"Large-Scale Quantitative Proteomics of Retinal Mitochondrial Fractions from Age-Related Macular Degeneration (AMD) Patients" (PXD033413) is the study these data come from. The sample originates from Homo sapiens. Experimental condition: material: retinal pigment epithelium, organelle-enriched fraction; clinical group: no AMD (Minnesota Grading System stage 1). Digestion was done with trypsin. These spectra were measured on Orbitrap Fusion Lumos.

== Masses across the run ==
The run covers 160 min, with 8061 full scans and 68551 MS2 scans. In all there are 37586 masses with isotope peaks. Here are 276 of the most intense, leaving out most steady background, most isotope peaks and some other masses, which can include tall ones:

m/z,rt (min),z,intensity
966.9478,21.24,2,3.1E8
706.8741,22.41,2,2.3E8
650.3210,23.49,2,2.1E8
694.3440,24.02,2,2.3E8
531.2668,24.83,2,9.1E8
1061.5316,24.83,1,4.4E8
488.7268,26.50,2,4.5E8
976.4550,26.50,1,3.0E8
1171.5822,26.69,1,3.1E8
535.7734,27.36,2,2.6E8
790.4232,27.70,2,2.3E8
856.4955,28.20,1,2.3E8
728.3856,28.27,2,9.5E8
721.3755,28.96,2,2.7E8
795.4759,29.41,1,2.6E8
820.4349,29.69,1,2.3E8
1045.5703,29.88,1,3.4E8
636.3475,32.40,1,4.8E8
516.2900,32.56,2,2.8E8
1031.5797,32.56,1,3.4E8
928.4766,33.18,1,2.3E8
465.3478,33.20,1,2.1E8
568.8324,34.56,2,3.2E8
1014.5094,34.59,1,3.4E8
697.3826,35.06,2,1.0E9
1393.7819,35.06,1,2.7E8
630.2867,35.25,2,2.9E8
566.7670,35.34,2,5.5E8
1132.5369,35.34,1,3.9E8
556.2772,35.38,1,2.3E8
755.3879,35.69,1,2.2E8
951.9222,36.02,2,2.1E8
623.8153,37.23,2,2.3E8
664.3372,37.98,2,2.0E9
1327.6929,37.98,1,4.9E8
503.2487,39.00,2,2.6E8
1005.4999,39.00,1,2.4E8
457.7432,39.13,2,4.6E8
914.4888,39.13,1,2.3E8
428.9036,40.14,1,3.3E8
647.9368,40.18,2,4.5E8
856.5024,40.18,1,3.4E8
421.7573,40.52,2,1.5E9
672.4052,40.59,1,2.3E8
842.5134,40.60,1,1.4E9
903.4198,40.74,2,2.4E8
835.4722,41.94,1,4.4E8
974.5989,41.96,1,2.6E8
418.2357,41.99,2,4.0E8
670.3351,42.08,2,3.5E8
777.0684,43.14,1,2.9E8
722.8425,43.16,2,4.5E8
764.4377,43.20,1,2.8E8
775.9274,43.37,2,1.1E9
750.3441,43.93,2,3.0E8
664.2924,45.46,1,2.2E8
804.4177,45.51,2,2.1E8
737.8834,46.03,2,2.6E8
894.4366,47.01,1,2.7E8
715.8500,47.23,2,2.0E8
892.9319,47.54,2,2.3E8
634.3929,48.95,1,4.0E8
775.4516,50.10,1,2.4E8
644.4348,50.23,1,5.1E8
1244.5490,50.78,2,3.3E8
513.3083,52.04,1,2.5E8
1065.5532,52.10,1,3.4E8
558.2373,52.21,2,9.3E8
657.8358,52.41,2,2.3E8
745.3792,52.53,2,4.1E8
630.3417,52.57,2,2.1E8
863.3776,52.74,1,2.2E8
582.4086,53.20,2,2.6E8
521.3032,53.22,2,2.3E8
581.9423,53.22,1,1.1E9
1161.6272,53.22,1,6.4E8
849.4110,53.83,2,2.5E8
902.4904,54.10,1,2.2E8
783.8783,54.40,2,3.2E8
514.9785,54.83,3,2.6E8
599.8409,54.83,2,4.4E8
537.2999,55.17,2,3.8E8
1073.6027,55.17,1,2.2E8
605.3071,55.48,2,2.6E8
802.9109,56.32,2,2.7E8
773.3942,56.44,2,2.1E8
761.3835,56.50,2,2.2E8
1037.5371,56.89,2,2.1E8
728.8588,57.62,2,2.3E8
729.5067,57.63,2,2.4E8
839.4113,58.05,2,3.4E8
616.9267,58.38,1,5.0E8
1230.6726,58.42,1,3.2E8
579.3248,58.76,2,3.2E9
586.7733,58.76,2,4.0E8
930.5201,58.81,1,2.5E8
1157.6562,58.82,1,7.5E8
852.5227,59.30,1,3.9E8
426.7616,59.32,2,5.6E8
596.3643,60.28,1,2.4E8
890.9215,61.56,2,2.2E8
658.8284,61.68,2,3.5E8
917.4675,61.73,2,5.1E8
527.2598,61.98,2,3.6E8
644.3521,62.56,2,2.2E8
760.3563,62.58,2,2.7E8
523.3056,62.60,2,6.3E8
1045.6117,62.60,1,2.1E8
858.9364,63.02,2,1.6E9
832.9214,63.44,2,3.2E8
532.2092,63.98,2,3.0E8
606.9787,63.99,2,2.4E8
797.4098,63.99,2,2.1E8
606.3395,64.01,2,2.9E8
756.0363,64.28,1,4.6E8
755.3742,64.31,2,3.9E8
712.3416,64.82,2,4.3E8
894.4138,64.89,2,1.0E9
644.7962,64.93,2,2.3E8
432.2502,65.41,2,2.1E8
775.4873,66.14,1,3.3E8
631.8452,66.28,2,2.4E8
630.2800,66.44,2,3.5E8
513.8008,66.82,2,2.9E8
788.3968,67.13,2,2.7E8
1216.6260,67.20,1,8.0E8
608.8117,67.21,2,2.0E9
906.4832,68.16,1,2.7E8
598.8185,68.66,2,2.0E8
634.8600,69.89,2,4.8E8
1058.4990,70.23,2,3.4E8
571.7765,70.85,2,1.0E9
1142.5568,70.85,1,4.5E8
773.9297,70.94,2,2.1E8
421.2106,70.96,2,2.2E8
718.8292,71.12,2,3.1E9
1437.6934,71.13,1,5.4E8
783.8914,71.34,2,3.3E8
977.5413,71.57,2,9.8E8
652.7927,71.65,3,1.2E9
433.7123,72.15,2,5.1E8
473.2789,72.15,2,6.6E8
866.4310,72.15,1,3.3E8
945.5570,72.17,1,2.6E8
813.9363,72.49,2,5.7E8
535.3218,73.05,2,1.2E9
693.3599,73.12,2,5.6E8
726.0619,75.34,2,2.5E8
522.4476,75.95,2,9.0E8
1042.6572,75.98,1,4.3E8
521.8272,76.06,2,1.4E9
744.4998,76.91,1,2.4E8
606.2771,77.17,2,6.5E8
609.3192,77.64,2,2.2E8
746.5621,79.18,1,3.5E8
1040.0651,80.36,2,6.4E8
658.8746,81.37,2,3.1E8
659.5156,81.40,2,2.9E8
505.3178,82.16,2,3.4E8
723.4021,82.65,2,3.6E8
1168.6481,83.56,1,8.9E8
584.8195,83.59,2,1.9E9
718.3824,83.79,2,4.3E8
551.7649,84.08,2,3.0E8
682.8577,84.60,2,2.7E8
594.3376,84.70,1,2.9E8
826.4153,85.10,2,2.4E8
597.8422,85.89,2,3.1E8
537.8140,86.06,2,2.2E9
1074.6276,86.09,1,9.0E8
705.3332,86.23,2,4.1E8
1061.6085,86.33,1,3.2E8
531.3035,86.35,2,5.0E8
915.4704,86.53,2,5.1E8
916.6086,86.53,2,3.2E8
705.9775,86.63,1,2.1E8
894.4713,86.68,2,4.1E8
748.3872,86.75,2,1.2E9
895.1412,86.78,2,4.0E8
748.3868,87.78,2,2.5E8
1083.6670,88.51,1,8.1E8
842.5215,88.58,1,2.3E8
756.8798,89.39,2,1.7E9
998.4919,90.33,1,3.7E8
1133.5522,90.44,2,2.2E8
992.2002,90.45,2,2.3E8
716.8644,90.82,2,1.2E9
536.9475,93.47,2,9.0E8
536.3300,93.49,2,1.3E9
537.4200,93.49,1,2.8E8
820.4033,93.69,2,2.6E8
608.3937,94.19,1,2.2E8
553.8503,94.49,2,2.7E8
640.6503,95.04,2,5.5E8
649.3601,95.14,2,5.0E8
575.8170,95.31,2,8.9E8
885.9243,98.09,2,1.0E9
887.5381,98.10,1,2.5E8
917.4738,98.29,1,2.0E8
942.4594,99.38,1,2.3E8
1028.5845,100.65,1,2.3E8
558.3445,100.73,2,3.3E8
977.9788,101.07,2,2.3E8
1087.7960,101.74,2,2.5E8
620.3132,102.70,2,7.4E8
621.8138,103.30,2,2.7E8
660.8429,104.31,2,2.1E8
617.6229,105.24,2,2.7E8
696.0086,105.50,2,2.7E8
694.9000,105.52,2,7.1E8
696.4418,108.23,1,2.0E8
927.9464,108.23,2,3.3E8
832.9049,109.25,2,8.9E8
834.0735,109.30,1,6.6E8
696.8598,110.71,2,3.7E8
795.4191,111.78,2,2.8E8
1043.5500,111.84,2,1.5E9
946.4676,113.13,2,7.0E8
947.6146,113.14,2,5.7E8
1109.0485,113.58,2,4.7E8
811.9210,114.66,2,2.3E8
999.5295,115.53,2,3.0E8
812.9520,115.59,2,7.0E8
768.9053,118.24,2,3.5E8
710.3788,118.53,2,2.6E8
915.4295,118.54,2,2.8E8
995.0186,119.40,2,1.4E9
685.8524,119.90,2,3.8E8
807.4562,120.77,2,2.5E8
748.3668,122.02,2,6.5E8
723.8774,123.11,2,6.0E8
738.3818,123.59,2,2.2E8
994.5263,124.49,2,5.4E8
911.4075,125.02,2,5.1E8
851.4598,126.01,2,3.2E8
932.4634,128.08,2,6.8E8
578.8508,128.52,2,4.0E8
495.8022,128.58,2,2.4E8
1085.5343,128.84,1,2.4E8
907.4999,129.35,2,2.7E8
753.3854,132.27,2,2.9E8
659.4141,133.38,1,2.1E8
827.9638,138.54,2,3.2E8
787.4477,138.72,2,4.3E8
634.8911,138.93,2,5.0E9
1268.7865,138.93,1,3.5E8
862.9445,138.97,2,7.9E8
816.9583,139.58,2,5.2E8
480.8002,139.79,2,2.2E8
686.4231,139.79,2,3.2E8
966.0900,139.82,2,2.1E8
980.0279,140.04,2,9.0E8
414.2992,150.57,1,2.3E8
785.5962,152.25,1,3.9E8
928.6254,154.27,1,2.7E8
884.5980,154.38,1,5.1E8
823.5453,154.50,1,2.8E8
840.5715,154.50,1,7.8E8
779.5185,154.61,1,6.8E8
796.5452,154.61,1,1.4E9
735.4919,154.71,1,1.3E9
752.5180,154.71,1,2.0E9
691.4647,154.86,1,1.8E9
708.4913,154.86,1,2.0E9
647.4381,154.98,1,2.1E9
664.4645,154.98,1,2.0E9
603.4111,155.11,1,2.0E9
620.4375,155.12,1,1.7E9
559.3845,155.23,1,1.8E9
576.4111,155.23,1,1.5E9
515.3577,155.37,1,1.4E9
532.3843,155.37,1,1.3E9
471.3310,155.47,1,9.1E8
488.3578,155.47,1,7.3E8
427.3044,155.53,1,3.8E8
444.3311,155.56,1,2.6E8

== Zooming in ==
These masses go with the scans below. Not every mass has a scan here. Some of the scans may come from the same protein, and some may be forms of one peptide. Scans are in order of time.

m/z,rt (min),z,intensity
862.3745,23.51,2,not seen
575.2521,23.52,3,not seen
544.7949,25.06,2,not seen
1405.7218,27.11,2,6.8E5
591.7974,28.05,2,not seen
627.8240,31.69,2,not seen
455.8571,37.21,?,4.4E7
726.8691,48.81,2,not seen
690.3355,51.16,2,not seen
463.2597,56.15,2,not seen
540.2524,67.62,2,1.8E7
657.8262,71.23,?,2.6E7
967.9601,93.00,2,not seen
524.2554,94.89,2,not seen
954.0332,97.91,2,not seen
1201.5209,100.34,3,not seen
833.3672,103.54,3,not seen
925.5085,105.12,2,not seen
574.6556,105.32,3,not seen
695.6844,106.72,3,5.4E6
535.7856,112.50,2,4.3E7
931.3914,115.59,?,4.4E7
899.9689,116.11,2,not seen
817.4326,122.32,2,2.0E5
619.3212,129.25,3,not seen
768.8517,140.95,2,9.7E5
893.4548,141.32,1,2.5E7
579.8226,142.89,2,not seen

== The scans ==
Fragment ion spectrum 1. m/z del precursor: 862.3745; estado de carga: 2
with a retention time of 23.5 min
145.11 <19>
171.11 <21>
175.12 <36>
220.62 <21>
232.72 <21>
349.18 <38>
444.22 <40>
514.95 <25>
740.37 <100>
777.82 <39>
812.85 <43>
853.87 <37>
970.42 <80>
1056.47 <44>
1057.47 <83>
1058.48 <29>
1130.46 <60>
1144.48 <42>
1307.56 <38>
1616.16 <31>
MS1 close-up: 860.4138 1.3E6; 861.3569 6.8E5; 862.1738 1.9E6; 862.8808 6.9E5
Peak assignments: 175.12 y1, 349.18 y3, 970.42 y10, 1130.46 y11, 812.85 y17++, 171.11 b2, 853.87 prec-NH3++
Assignment: VAAASGHC[+57.0215]GAFSGSDSSR - 0.90
Protein: Constitutive coactivator of PPAR-gamma-like protein 1 (FAM120A, Q9NZB2)

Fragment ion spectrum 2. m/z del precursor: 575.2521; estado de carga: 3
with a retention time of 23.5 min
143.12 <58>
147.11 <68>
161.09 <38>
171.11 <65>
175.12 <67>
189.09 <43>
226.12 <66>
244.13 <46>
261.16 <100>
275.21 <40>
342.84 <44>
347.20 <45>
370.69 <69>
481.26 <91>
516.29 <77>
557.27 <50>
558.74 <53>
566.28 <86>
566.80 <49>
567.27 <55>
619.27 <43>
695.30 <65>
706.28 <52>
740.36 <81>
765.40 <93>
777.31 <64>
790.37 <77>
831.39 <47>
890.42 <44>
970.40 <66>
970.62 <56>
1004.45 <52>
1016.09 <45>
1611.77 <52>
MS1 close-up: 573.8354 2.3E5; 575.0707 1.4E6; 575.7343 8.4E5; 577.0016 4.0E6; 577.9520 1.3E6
Peak assignments: 175.12 y1, 695.30 y7, 706.28 y14++, 777.31 y16++, 171.11 b2, 558.74 b12++, 143.12 a2
Assignment: VAAASGHC[+57.0215]GAFSGSDSSR - 0.90
Protein: Constitutive coactivator of PPAR-gamma-like protein 1 (FAM120A, Q9NZB2)

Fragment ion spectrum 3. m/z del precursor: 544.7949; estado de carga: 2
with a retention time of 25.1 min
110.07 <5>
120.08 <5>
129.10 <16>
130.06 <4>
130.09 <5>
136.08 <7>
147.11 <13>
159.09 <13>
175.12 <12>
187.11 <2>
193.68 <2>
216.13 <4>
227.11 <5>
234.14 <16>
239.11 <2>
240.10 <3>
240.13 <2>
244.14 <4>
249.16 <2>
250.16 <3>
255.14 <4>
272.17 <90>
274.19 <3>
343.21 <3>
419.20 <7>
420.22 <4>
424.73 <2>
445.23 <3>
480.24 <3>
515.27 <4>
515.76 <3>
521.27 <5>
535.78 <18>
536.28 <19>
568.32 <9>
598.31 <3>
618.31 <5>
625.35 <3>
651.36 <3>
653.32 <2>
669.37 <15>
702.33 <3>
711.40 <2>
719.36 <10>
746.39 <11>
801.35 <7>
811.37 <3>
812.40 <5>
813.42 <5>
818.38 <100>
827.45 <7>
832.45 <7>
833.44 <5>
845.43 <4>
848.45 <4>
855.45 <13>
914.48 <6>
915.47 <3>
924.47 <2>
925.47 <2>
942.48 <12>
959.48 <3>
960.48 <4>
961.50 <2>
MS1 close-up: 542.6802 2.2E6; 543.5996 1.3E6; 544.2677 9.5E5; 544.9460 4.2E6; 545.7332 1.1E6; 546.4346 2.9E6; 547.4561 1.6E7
Peak assignments: 147.11 y1, 234.14 y2, 420.22 y3, 521.27 y4, 746.39 y6, 244.14 b2, 343.21 b3, 568.32 b5, 669.37 b6, 855.45 b7, 942.48 b8, 129.10 y1-H2O, 130.09 y1-NH3, 216.13 y2-H2O, 227.11 b2-NH3, 651.36 b6-H2O, 924.47 b8-H2O, 827.45 a7, 914.48 a8, 535.78 prec-H2O++, 536.28 prec-NH3++, 159.09 imm W, 925.47 b8-H2O iso1
Assignment: SRVPQTWSK - 0.99
Protein: Inactive phospholipase D5 (PLD5, Q8N7P1)

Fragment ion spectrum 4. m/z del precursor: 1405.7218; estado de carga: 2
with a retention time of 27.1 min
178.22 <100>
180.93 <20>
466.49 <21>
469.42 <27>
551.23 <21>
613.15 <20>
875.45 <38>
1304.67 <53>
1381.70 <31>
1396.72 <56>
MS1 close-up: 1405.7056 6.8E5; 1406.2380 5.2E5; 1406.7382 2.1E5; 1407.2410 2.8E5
Peak assignments: none made
Assignment: no confident match

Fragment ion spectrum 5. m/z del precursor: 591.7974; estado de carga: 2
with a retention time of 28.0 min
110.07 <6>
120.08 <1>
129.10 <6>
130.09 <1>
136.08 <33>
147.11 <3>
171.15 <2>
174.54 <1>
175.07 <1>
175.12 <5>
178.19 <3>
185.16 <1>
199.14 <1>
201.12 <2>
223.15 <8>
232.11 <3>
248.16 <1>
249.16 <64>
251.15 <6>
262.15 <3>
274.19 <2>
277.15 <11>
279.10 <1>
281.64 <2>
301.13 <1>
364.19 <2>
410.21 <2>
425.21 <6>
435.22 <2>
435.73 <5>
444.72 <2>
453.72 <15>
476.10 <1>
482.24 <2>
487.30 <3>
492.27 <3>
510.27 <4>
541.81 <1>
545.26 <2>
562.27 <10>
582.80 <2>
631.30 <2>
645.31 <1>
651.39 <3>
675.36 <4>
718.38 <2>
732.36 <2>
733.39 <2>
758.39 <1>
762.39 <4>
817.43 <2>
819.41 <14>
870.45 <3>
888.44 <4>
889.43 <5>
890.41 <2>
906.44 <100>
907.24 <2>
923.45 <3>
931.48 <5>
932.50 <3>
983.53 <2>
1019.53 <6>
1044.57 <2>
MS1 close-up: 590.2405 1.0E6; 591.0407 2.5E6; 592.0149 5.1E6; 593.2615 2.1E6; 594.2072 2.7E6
Peak assignments: 175.12 y1, 262.15 y2, 425.21 y3, 562.27 y4, 675.36 y5, 762.39 y6, 819.41 y7, 410.21 y7++, 906.44 y8, 453.72 y8++, 1019.53 y9, 510.27 y9++, 277.15 b2, 364.19 b3, 758.39 b7, 888.44 y8-H2O, 444.72 y8-H2O++, 249.16 a2, 201.12 internal IS, 223.15 internal IH-CO, 251.15 internal IH, 110.07 imm H, 136.08 imm Y
Assignment: YISGSIHYSR - 0.99
Protein: Beta-galactosidase (GLB1, P16278)

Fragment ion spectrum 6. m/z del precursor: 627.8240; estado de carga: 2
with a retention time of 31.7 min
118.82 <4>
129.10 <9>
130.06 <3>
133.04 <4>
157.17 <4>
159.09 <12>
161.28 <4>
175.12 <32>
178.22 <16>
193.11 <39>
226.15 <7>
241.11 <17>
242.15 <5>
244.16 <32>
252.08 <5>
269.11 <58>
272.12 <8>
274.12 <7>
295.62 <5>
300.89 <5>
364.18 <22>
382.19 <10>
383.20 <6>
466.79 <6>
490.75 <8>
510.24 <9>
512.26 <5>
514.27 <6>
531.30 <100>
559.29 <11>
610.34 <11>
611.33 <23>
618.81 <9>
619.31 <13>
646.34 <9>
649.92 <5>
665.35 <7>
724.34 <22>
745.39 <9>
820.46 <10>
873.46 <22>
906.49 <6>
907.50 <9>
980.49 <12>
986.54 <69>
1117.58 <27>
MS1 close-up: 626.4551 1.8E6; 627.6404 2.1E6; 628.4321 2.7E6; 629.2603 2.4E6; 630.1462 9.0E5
Peak assignments: 175.12 y1, 531.30 y4, 873.46 y7, 986.54 y8, 1117.58 y9, 559.29 y9++, 269.11 b2, 382.19 b3, 724.34 b6, 514.27 y4-NH3, 364.18 b3-H2O, 241.11 a2, 619.31 prec-NH3++, 242.15 internal LQ
Assignment: HMLQVDPMKR - 0.99
Protein: 5'-AMP-activated protein kinase catalytic subunit alpha-1 (PRKAA1, Q13131)

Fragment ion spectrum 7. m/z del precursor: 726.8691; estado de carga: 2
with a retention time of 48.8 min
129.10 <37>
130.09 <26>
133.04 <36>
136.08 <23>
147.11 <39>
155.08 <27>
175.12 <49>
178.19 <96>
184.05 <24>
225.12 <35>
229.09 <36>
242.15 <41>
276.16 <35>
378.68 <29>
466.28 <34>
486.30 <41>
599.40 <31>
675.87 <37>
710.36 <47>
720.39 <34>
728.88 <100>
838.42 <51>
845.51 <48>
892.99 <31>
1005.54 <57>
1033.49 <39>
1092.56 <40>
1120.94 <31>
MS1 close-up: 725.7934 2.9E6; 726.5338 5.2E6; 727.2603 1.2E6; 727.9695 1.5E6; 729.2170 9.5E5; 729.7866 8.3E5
Peak assignments: none made
Assignment: no confident match

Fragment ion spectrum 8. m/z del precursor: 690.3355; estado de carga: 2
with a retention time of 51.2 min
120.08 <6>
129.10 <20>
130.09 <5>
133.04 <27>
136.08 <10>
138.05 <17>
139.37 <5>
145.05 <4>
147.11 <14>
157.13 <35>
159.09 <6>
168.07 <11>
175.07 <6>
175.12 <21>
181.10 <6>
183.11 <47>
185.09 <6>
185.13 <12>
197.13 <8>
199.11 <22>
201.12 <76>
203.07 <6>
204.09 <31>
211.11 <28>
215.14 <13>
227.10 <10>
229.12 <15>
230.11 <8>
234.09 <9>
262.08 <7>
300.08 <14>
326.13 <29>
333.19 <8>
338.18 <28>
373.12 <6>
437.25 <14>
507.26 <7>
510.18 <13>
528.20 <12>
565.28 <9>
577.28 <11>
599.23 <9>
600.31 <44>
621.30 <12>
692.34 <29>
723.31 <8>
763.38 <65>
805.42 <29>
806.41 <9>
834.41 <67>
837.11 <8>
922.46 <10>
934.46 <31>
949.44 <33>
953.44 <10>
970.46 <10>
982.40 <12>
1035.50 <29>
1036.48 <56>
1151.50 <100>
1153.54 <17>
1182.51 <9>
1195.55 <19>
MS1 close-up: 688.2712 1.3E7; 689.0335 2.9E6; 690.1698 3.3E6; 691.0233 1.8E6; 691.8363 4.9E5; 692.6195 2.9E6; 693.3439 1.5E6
Peak assignments: 147.11 y1, 507.26 y4, 621.30 y5, 692.34 y6, 805.42 y7, 934.46 y8, 1035.50 y9, 1195.55 y10, 185.13 b2, 129.10 y1-H2O, 130.09 y1-NH3, 157.13 a2, 133.04 imm C(cam)
Assignment: AIC[+57.0215]TEIANC[+57.0215]SLK - 0.99
Protein: Inactive phospholipase D5 (PLD5, Q8N7P1)
Likely also present: EVDSDAYYVYR, 2+, precursor 690.31. Ions: 175.12 y1, 229.12 b2, 338.18 y2, 437.25 y3, 600.31 y4, 763.38 y5, 834.41 y6, 949.44 y7, 1151.50 y9

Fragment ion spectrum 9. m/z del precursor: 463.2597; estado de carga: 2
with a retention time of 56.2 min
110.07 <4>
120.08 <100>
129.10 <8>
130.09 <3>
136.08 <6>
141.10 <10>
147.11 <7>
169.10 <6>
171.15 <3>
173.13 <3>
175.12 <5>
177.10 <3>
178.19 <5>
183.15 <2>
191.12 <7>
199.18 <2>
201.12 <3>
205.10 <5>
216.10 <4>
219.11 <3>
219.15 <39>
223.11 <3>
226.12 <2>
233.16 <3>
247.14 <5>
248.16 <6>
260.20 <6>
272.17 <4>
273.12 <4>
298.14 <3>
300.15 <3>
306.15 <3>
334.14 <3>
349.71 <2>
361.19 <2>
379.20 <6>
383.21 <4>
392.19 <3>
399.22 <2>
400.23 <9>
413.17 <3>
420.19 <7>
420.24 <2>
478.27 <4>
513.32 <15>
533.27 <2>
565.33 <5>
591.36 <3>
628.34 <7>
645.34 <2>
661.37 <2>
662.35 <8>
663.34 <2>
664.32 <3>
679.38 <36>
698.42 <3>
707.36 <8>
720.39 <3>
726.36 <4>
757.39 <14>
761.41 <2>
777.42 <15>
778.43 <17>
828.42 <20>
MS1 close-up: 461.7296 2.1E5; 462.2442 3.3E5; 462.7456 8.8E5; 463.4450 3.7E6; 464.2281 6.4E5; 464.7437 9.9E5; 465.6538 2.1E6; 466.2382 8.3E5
Peak assignments: 147.11 y1, 260.20 y2, 565.33 y5, 679.38 y6, 247.14 b2, 361.19 b3, 129.10 y1-H2O, 130.09 y1-NH3, 661.37 y6-H2O, 662.35 y6-NH3, 761.41 y7-NH3, 219.15 a2, 177.10 internal GF-CO, 205.10 internal GF, 216.10 internal NT, 273.12 internal NTG, 306.15 internal TGF, 420.19 internal NTGF, 120.08 imm F
Assignment: FVNTGFIK - 0.98
Protein: Estradiol 17-beta-dehydrogenase 11 (HSD17B11, Q8NBQ5)

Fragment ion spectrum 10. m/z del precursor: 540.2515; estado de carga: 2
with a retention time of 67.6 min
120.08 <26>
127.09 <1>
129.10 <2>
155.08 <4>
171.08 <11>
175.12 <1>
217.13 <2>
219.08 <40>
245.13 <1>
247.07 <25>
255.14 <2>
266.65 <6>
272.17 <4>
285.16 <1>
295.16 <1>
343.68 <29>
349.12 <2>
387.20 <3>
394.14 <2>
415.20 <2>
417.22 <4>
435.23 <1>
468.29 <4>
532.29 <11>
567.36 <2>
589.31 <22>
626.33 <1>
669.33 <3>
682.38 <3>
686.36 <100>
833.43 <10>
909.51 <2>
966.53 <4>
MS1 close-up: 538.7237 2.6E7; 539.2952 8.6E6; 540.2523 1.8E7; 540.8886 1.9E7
Peak assignments: 175.12 y1, 272.17 y2, 435.23 y3, 532.29 y4, 266.65 y4++, 589.31 y5, 295.16 y5++, 686.36 y6, 343.68 y6++, 833.43 y7, 417.22 y7++, 247.07 b2, 394.14 b3, 255.14 y2-NH3, 669.33 y6-NH3, 219.08 a2, 127.09 internal PG-CO, 155.08 internal PG, 217.13 internal FP-CO, 245.13 internal FP, 415.20 internal PGPY, 120.08 imm F
Assignment: DMFPGPYPR - 0.99
Protein: NADH dehydrogenase [ubiquinone] 1 beta subcomplex subunit 8, mitochondrial (NDUFB8, O95169)

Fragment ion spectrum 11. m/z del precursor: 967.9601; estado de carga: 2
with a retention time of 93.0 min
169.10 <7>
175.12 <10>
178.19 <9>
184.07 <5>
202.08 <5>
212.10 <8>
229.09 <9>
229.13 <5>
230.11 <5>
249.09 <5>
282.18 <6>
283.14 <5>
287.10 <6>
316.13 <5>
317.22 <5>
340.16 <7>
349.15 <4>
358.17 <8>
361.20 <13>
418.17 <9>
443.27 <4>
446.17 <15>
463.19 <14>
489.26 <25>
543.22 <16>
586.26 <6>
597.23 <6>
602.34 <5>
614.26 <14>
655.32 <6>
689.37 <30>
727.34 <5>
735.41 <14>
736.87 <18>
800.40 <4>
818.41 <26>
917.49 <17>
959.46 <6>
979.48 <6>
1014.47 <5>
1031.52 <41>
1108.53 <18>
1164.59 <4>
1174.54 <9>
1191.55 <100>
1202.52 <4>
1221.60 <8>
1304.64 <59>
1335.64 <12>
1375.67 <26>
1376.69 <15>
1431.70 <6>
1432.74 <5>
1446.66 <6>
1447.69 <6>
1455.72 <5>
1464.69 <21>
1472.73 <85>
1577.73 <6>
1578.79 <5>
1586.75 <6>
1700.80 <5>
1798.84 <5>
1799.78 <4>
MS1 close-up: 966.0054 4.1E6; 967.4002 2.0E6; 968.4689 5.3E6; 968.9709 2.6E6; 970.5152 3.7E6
Peak assignments: 175.12 y1, 361.20 y2, 489.26 y3, 602.34 y4, 689.37 y5, 818.41 y6, 917.49 y7, 1031.52 y8, 1191.55 y9, 1304.64 y10, 1375.67 y11, 1472.73 y12, 736.87 y12++, 1586.75 y13, 1700.80 y14, 349.15 b3, 463.19 b4, 1446.66 b13, 800.40 y6-H2O, 1174.54 y9-NH3, 446.17 b4-NH3, 543.22 b5-NH3, 614.26 b6-NH3, 727.34 b7-NH3, 169.10 internal PA, 184.07 internal SN-H2O, 202.08 internal SN, 212.10 internal NP, 229.09 internal NN, 282.18 internal PAL, 283.14 internal NPA, 316.13 internal SNN, 655.32 internal PALC[+57.0215]NV
Assignment: FSNNPALC[+57.0215]NVESIQWR - 0.99
Protein: Epidermal growth factor receptor (EGFR, P00533)
Likely also present: AGTQIENIEEDFRDGLK, 2+, precursor 967.97. Ions: 230.11 b3, 317.22 y3, 358.17 b4, 735.41 y6, 979.48 y8, 1108.53 y9, 1464.69 y12

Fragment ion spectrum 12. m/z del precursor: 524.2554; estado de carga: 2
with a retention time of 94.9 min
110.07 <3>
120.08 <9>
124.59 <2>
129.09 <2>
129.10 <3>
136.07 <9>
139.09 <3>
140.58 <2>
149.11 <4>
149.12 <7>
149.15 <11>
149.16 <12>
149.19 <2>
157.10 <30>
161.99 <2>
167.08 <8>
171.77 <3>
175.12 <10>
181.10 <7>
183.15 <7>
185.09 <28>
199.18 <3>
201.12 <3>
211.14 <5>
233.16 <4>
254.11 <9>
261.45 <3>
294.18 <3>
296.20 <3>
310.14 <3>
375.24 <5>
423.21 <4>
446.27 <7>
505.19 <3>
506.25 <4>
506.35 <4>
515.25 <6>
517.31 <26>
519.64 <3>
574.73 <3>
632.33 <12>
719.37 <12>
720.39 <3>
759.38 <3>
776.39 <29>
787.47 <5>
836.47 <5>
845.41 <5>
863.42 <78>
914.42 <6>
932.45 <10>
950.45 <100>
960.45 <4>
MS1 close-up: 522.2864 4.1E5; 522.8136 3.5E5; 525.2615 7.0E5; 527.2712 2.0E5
Peak assignments: 175.12 y1, 375.24 y3, 446.27 y4, 517.31 y5, 632.33 y6, 719.37 y7, 776.39 y8, 863.42 y9, 950.45 y10, 185.09 b2, 845.41 y9-H2O, 423.21 y9-H2O++, 932.45 y10-H2O, 167.08 b2-H2O, 254.11 b3-H2O, 157.10 a2, 515.25 prec-H2O++, 201.12 internal SI
Assignment: PSSGSDAASIR - 0.99
Protein: Very long-chain specific acyl-CoA dehydrogenase, mitochondrial (ACADVL, P49748)

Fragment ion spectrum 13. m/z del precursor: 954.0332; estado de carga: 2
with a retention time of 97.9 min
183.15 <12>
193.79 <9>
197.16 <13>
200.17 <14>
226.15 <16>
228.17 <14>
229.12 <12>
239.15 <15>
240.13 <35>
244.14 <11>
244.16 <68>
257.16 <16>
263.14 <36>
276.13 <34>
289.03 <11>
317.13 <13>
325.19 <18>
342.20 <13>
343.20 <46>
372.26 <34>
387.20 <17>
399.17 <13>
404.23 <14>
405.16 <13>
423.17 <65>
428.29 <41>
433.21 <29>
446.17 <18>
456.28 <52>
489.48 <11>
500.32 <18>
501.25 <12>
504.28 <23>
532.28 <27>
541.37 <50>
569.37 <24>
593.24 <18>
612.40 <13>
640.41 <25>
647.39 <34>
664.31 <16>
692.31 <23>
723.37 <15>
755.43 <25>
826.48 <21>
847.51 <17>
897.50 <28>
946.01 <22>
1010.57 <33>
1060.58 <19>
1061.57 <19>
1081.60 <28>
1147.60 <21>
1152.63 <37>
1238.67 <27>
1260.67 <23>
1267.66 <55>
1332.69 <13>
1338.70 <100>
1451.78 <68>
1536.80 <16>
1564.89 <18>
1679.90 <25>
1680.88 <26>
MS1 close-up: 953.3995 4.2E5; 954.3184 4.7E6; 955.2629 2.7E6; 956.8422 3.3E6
Peak assignments: 244.16 y2, 372.26 y3, 500.32 y4, 647.39 y5, 847.51 y7, 1010.57 y8, 1081.60 y9, 1152.63 y10, 1267.66 y11, 1338.70 y12, 1451.78 y13, 1564.89 y14, 1679.90 y15, 228.17 b2, 343.20 b3, 456.28 b4, 569.37 b5, 640.41 b6, 755.43 b7, 897.50 b9, 1060.58 b10, 1147.60 b11, 1260.67 b12, 226.15 y2-H2O, 325.19 b3-H2O, 200.17 a2, 428.29 a4, 541.37 a5, 612.40 a6, 229.12 internal DI, 257.16 internal QK, 276.13 internal FQ, 342.20 internal DII, 404.23 internal FQK
Assignment: KVDIIADAAYSIFQKPK - 0.99
Protein: Hydroxysteroid dehydrogenase-like protein 2 (HSDL2, Q6YN16)

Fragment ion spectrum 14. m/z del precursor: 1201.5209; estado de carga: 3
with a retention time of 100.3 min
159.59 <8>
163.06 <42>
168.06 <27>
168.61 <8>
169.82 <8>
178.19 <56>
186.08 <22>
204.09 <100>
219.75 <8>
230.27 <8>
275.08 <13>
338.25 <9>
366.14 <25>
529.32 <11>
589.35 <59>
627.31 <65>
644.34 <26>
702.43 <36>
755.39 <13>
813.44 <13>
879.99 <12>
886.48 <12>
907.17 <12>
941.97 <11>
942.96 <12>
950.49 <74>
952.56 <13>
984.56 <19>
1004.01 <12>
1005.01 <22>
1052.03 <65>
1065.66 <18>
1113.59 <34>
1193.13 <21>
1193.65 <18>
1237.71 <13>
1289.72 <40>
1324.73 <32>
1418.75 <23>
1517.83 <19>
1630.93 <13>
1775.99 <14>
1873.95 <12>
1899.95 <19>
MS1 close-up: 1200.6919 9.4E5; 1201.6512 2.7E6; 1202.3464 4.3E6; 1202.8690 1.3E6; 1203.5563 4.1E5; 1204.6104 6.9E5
Peak assignments: 589.35 y5, 702.43 y6, 952.56 y8, 1065.66 y9, 1237.71 y11, 1324.73 y12, 813.44 y15++, 275.08 b2, 168.06 HexNAc-2H2O, 186.08 HexNAc-H2O, 204.09 HexNAc, 366.14 HexHexNAc, 950.49 Y0++, 1052.03 Y1++, 1899.95 Y0
Assignment: N[+1702.5813]C[+57.0215]TSISGDLHILPVAFR - 0.90
Protein: Epidermal growth factor receptor (EGFR, P00533)

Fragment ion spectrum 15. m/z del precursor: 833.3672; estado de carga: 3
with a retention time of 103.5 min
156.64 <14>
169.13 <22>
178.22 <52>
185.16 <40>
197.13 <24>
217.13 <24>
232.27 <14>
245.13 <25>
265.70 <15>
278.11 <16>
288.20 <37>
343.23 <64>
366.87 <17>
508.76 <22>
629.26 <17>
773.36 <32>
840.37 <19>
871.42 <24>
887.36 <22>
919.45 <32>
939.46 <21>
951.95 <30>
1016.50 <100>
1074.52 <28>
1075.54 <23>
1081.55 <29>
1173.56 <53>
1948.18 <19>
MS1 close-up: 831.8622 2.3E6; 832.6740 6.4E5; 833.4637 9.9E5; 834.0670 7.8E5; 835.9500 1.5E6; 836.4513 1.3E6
Peak assignments: 288.20 y2, 840.37 y8, 939.46 y9, 1173.56 y11, 773.36 y15++, 951.95 y18++, 887.36 b16++
Assignment: DGMEYPFIGEGEPHVDGEPGD[-18.0106]LR - 0.20; alternatively DGMEYPFIGEGEPHVD[-18.0106]GEPGDLR - 0.15
Protein: DnaJ homolog subfamily B member 11 (DNAJB11, Q9UBS4), if the peptide is right

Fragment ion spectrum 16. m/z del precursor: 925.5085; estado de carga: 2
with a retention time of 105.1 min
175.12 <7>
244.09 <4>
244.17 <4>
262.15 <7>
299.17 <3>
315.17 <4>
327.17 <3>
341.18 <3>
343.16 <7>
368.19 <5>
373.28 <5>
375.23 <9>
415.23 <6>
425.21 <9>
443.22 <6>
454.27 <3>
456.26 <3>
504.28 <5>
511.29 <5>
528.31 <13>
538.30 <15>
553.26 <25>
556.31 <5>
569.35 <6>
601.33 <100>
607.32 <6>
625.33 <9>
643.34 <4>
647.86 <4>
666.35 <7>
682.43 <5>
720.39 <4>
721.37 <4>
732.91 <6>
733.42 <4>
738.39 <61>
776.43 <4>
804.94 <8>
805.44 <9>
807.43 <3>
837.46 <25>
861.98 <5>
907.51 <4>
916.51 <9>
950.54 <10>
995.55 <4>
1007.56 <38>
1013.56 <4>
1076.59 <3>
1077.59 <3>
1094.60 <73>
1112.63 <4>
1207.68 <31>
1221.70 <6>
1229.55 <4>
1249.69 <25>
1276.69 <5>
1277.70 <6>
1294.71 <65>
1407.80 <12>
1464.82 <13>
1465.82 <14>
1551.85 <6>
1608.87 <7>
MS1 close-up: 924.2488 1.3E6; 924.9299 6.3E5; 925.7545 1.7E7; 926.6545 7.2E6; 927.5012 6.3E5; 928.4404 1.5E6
Peak assignments: 175.12 y1, 262.15 y2, 375.23 y3, 504.28 y4, 601.33 y5, 738.39 y6, 837.46 y7, 950.54 y8, 1007.56 y9, 1094.60 y10, 1207.68 y11, 1294.71 y12, 647.86 y12++, 1407.80 y13, 1464.82 y14, 732.91 y14++, 1551.85 y15, 776.43 y15++, 1608.87 y16, 804.94 y16++, 299.17 b4, 443.22 b6, 556.31 b7, 643.34 b8, 1013.56 b12, 1112.63 b13, 1249.69 b14, 720.39 y6-H2O, 1076.59 y10-H2O, 1276.69 y12-H2O, 368.19 b5-H2O, 425.21 b6-H2O, 538.30 b7-H2O, 625.33 b8-H2O, 995.55 b12-H2O, 415.23 a6, 528.31 a7, 1221.70 a14, 916.51 prec-H2O++, 315.17 internal GLGS, 805.44 y16++ iso1, 1077.59 y10-H2O iso1, 1277.70 y12-H2O iso1, 1465.82 y14 iso1
Assignment: AGLGSGLSLSGLVHPELSR - 0.99
Protein: Very long-chain specific acyl-CoA dehydrogenase, mitochondrial (ACADVL, P49748)

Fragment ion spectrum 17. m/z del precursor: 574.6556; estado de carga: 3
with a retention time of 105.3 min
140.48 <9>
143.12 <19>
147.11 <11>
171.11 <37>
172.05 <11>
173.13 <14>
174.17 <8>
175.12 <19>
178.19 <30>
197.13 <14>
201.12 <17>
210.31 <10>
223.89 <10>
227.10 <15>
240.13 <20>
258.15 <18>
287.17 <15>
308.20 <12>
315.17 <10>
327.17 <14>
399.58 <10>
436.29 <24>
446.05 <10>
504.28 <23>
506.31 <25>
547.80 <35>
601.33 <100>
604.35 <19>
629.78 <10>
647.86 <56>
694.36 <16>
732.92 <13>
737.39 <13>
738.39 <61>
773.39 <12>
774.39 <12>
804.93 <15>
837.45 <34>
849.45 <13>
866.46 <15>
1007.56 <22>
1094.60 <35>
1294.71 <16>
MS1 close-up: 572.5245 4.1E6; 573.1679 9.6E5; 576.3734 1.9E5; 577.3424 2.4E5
Relative to scan 16, the neutral mass is about 128.06 Da lighter. Shared peaks include scan 16's y6, y7, y9, y10, y12, y12++, y14++ and y16++. Moved by the same mass: scan 16's b4 to 171.11 (b2 here), b6 to 315.17 (b4 here).
Peak assignments: 175.12 y1, 504.28 y4, 601.33 y5, 738.39 y6, 837.45 y7, 1007.56 y9, 1094.60 y10, 547.80 y10++, 604.35 y11++, 1294.71 y12, 647.86 y12++, 732.92 y14++, 804.93 y16++, 171.11 b2, 258.15 b3, 315.17 b4, 240.13 b3-H2O, 143.12 a2, 287.17 a4, 173.13 internal LS-CO, 201.12 internal LS
Assignment: LGSGLSLSGLVHPELSR - 0.99
Protein: Very long-chain specific acyl-CoA dehydrogenase, mitochondrial (ACADVL, P49748)

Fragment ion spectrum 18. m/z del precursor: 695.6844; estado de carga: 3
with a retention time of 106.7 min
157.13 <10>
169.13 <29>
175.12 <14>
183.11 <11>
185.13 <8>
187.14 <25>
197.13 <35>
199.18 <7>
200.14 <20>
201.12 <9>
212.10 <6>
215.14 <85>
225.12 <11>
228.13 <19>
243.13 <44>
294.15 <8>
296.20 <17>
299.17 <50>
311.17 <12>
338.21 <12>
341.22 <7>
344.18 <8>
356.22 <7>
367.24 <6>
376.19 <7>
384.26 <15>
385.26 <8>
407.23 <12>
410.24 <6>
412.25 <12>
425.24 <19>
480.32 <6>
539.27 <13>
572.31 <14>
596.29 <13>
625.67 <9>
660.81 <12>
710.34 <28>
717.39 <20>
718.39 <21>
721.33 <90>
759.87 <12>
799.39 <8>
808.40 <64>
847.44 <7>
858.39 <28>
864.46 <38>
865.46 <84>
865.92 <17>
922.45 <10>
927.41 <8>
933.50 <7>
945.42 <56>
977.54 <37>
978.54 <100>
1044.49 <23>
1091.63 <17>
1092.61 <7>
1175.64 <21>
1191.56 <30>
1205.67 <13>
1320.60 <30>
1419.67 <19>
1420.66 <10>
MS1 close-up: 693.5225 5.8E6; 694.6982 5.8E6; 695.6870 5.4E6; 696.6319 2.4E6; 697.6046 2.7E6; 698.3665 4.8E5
Peak assignments: 175.12 y1, 721.33 y6, 858.39 y7, 945.42 y8, 1044.49 y9, 1191.56 y10, 596.29 y10++, 1320.60 y11, 660.81 y11++, 1419.67 y12, 710.34 y12++, 759.87 y13++, 808.40 y14++, 243.13 b2, 356.22 b3, 927.41 y8-H2O, 799.39 y14-H2O++, 225.12 b2-H2O, 338.21 b3-H2O, 215.14 a2, 169.13 internal PV-CO, 197.13 internal PV, 200.14 internal LN-CO, 212.10 internal NP, 228.13 internal LN, 296.20 internal PVV, 311.17 internal NPV, 341.22 internal LLN, 376.19 internal VEF, 410.24 internal NPVV, 425.24 internal PVVE, 572.31 internal PVVEF
Assignment: ELLNPVVEFVSHPSTTC[+57.0215]R - 0.99
Protein: DNA-dependent protein kinase catalytic subunit (PRKDC, P78527)
Likely also present: LANILFTQELAR, 2+, precursor 694.90. Ions: 185.13 b2, 299.17 b3, 412.25 b4, 717.39 y6, 864.46 y7, 977.54 y8

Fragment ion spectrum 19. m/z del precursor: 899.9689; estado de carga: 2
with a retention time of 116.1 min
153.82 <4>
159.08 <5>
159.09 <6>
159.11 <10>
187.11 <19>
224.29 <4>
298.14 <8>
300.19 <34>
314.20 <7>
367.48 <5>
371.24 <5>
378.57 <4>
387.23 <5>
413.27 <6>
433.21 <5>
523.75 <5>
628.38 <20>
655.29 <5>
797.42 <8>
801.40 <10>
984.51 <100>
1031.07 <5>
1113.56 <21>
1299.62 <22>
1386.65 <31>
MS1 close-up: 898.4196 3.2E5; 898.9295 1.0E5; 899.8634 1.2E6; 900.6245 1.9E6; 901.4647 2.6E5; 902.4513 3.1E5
Peak assignments: 371.24 y3, 628.38 y6, 984.51 y10, 1113.56 y11, 1299.62 y12, 1386.65 y13, 187.11 b2, 300.19 b3, 413.27 b4, 797.42 b7-H2O, 159.11 a2, 314.20 internal LLS, 159.09 imm W
Assignment: SVLLSWEPGSDGLSPVR - 0.99
Protein: Protein sidekick-2 (SDK2, Q58EX2)

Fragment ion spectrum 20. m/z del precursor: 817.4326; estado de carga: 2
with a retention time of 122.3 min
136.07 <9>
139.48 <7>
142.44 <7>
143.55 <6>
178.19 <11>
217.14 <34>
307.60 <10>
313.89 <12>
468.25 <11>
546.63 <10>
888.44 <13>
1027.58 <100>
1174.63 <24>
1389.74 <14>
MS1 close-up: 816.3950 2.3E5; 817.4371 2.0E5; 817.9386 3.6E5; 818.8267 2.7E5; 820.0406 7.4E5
Peak assignments: 1027.58 y9, 1174.63 y10, 1389.74 y13, 217.14 a2
Assignment: MLGSAFPETVNNLLK - 0.60
Protein: HEAT repeat-containing protein 5B (HEATR5B, Q9P2D3), if the peptide is right

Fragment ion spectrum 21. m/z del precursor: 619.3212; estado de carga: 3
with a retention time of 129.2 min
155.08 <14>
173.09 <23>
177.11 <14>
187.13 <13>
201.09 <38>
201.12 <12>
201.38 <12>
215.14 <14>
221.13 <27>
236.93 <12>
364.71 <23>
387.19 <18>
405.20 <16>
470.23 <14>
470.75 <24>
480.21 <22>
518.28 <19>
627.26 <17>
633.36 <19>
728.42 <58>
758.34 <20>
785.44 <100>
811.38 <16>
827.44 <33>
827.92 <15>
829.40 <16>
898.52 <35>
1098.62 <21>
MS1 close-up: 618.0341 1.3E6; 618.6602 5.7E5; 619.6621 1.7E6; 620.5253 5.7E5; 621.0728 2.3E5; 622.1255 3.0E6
Peak assignments: 405.20 y3, 518.28 y4, 728.42 y6, 364.71 y6++, 785.44 y7, 898.52 y8, 1098.62 y10, 201.09 b2, 829.40 b8, 387.19 y3-H2O, 627.26 b6-H2O, 811.38 b8-H2O, 173.09 a2, 155.08 internal GP, 201.12 internal TV
Assignment: EADTVELAELGPLLEEK - 0.99
Protein: Adiponectin receptor protein 1 (ADIPOR1, Q96A54)

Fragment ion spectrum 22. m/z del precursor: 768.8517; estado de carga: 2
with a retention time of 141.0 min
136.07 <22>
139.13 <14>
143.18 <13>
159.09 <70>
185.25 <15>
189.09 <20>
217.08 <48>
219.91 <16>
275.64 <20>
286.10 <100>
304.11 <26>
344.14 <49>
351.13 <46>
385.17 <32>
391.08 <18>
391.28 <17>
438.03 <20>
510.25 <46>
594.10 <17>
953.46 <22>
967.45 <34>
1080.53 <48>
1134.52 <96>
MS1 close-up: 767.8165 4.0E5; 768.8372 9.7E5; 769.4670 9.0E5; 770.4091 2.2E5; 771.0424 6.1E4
Peak assignments: 510.25 y4, 189.09 b2, 286.10 b3-NH3, 136.07 imm Y
Assignment: TSNSQKYMSFTDK - 0.55
Protein: Serine/threonine-protein kinase PAK 1 (PAK1, Q13153), if the peptide is right

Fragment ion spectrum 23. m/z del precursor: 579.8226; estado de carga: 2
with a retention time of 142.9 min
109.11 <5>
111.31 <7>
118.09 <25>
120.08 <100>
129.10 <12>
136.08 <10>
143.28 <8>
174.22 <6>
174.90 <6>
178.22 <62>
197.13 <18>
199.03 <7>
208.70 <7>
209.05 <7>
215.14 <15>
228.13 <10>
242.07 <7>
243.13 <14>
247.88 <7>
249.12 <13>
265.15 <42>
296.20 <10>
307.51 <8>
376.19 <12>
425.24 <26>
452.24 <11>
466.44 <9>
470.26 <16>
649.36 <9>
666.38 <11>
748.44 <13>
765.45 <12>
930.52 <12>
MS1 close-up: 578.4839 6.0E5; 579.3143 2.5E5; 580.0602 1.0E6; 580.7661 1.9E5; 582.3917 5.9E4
Relative to scan 18, the neutral mass is about 926.40 Da lighter. Shared peaks include scan 18's b2. Moved by the same mass: that scan's y9 to 118.09 (y1 here), y10 to 265.15 (y2 here).
Peak assignments: 118.09 y1, 265.15 y2, 243.13 b2, 470.26 b4, 666.38 b6, 765.45 b7, 376.19 y3-H2O, 452.24 b4-H2O, 649.36 b6-NH3, 215.14 a2, 197.13 internal PV, 228.13 internal LN, 296.20 internal PVV, 425.24 internal PVVE, 120.08 imm F
Assignment: ELLNPVVEFV - 0.99
Protein: DNA-dependent protein kinase catalytic subunit (PRKDC, P78527)

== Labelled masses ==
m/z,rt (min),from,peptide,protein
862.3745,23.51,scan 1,VAAASGHC[+57.0215]GAFSGSDSSR,FAM120A
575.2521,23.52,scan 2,VAAASGHC[+57.0215]GAFSGSDSSR,FAM120A
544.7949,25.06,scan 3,SRVPQTWSK,PLD5
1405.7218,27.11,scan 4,unknown,-
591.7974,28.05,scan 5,YISGSIHYSR,GLB1
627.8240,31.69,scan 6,HMLQVDPMKR,PRKAA1
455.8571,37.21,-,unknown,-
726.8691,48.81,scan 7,unknown,-
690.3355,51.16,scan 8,AIC[+57.0215]TEIANC[+57.0215]SLK,PLD5
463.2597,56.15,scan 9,FVNTGFIK,HSD17B11
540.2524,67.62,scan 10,DMFPGPYPR,NDUFB8
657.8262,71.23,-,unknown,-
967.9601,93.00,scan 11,FSNNPALC[+57.0215]NVESIQWR,EGFR
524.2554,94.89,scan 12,PSSGSDAASIR,ACADVL
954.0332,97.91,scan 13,KVDIIADAAYSIFQKPK,HSDL2
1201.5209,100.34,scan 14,N[+1702.5813]C[+57.0215]TSISGDLHILPVAFR,EGFR
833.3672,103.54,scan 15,DGMEYPFIGEGEPHVDGEPGD[-18.0106]LR (only a guess),"DNAJB11, if the peptide is right"
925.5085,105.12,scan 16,AGLGSGLSLSGLVHPELSR,ACADVL
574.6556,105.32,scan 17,LGSGLSLSGLVHPELSR,ACADVL
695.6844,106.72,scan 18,ELLNPVVEFVSHPSTTC[+57.0215]R,PRKDC
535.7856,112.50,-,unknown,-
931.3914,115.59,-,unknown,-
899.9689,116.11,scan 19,SVLLSWEPGSDGLSPVR,SDK2
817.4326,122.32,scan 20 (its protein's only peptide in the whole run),MLGSAFPETVNNLLK (uncertain),"HEATR5B, if the peptide is right (rests on one peptide)"
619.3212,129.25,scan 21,EADTVELAELGPLLEEK,ADIPOR1
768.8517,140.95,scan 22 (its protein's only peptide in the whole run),TSNSQKYMSFTDK (uncertain),"PAK1, if the peptide is right (rests on one peptide)"
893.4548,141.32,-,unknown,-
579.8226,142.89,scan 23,ELLNPVVEFV,PRKDC

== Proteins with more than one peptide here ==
- Scans 3 and 8: 2 peptides of Inactive phospholipase D5 (PLD5, Q8N7P1). These scans cover residues 277-285 and 401-412 of its 536 residues.
- Scans 11 and 14: 2 peptides of Epidermal growth factor receptor (EGFR, P00533). These scans cover residues 150-165 and 361-377 of its 1210 residues.
- Scans 12, 16 and 17: 3 peptides of Very long-chain specific acyl-CoA dehydrogenase, mitochondrial (ACADVL, P49748). These scans cover residues 219-229 and 513-531 of its 655 residues.
- Scans 18 and 23: 2 peptides of DNA-dependent protein kinase catalytic subunit (PRKDC, P78527). These scans cover residues 2453-2470 of its 4128 residues.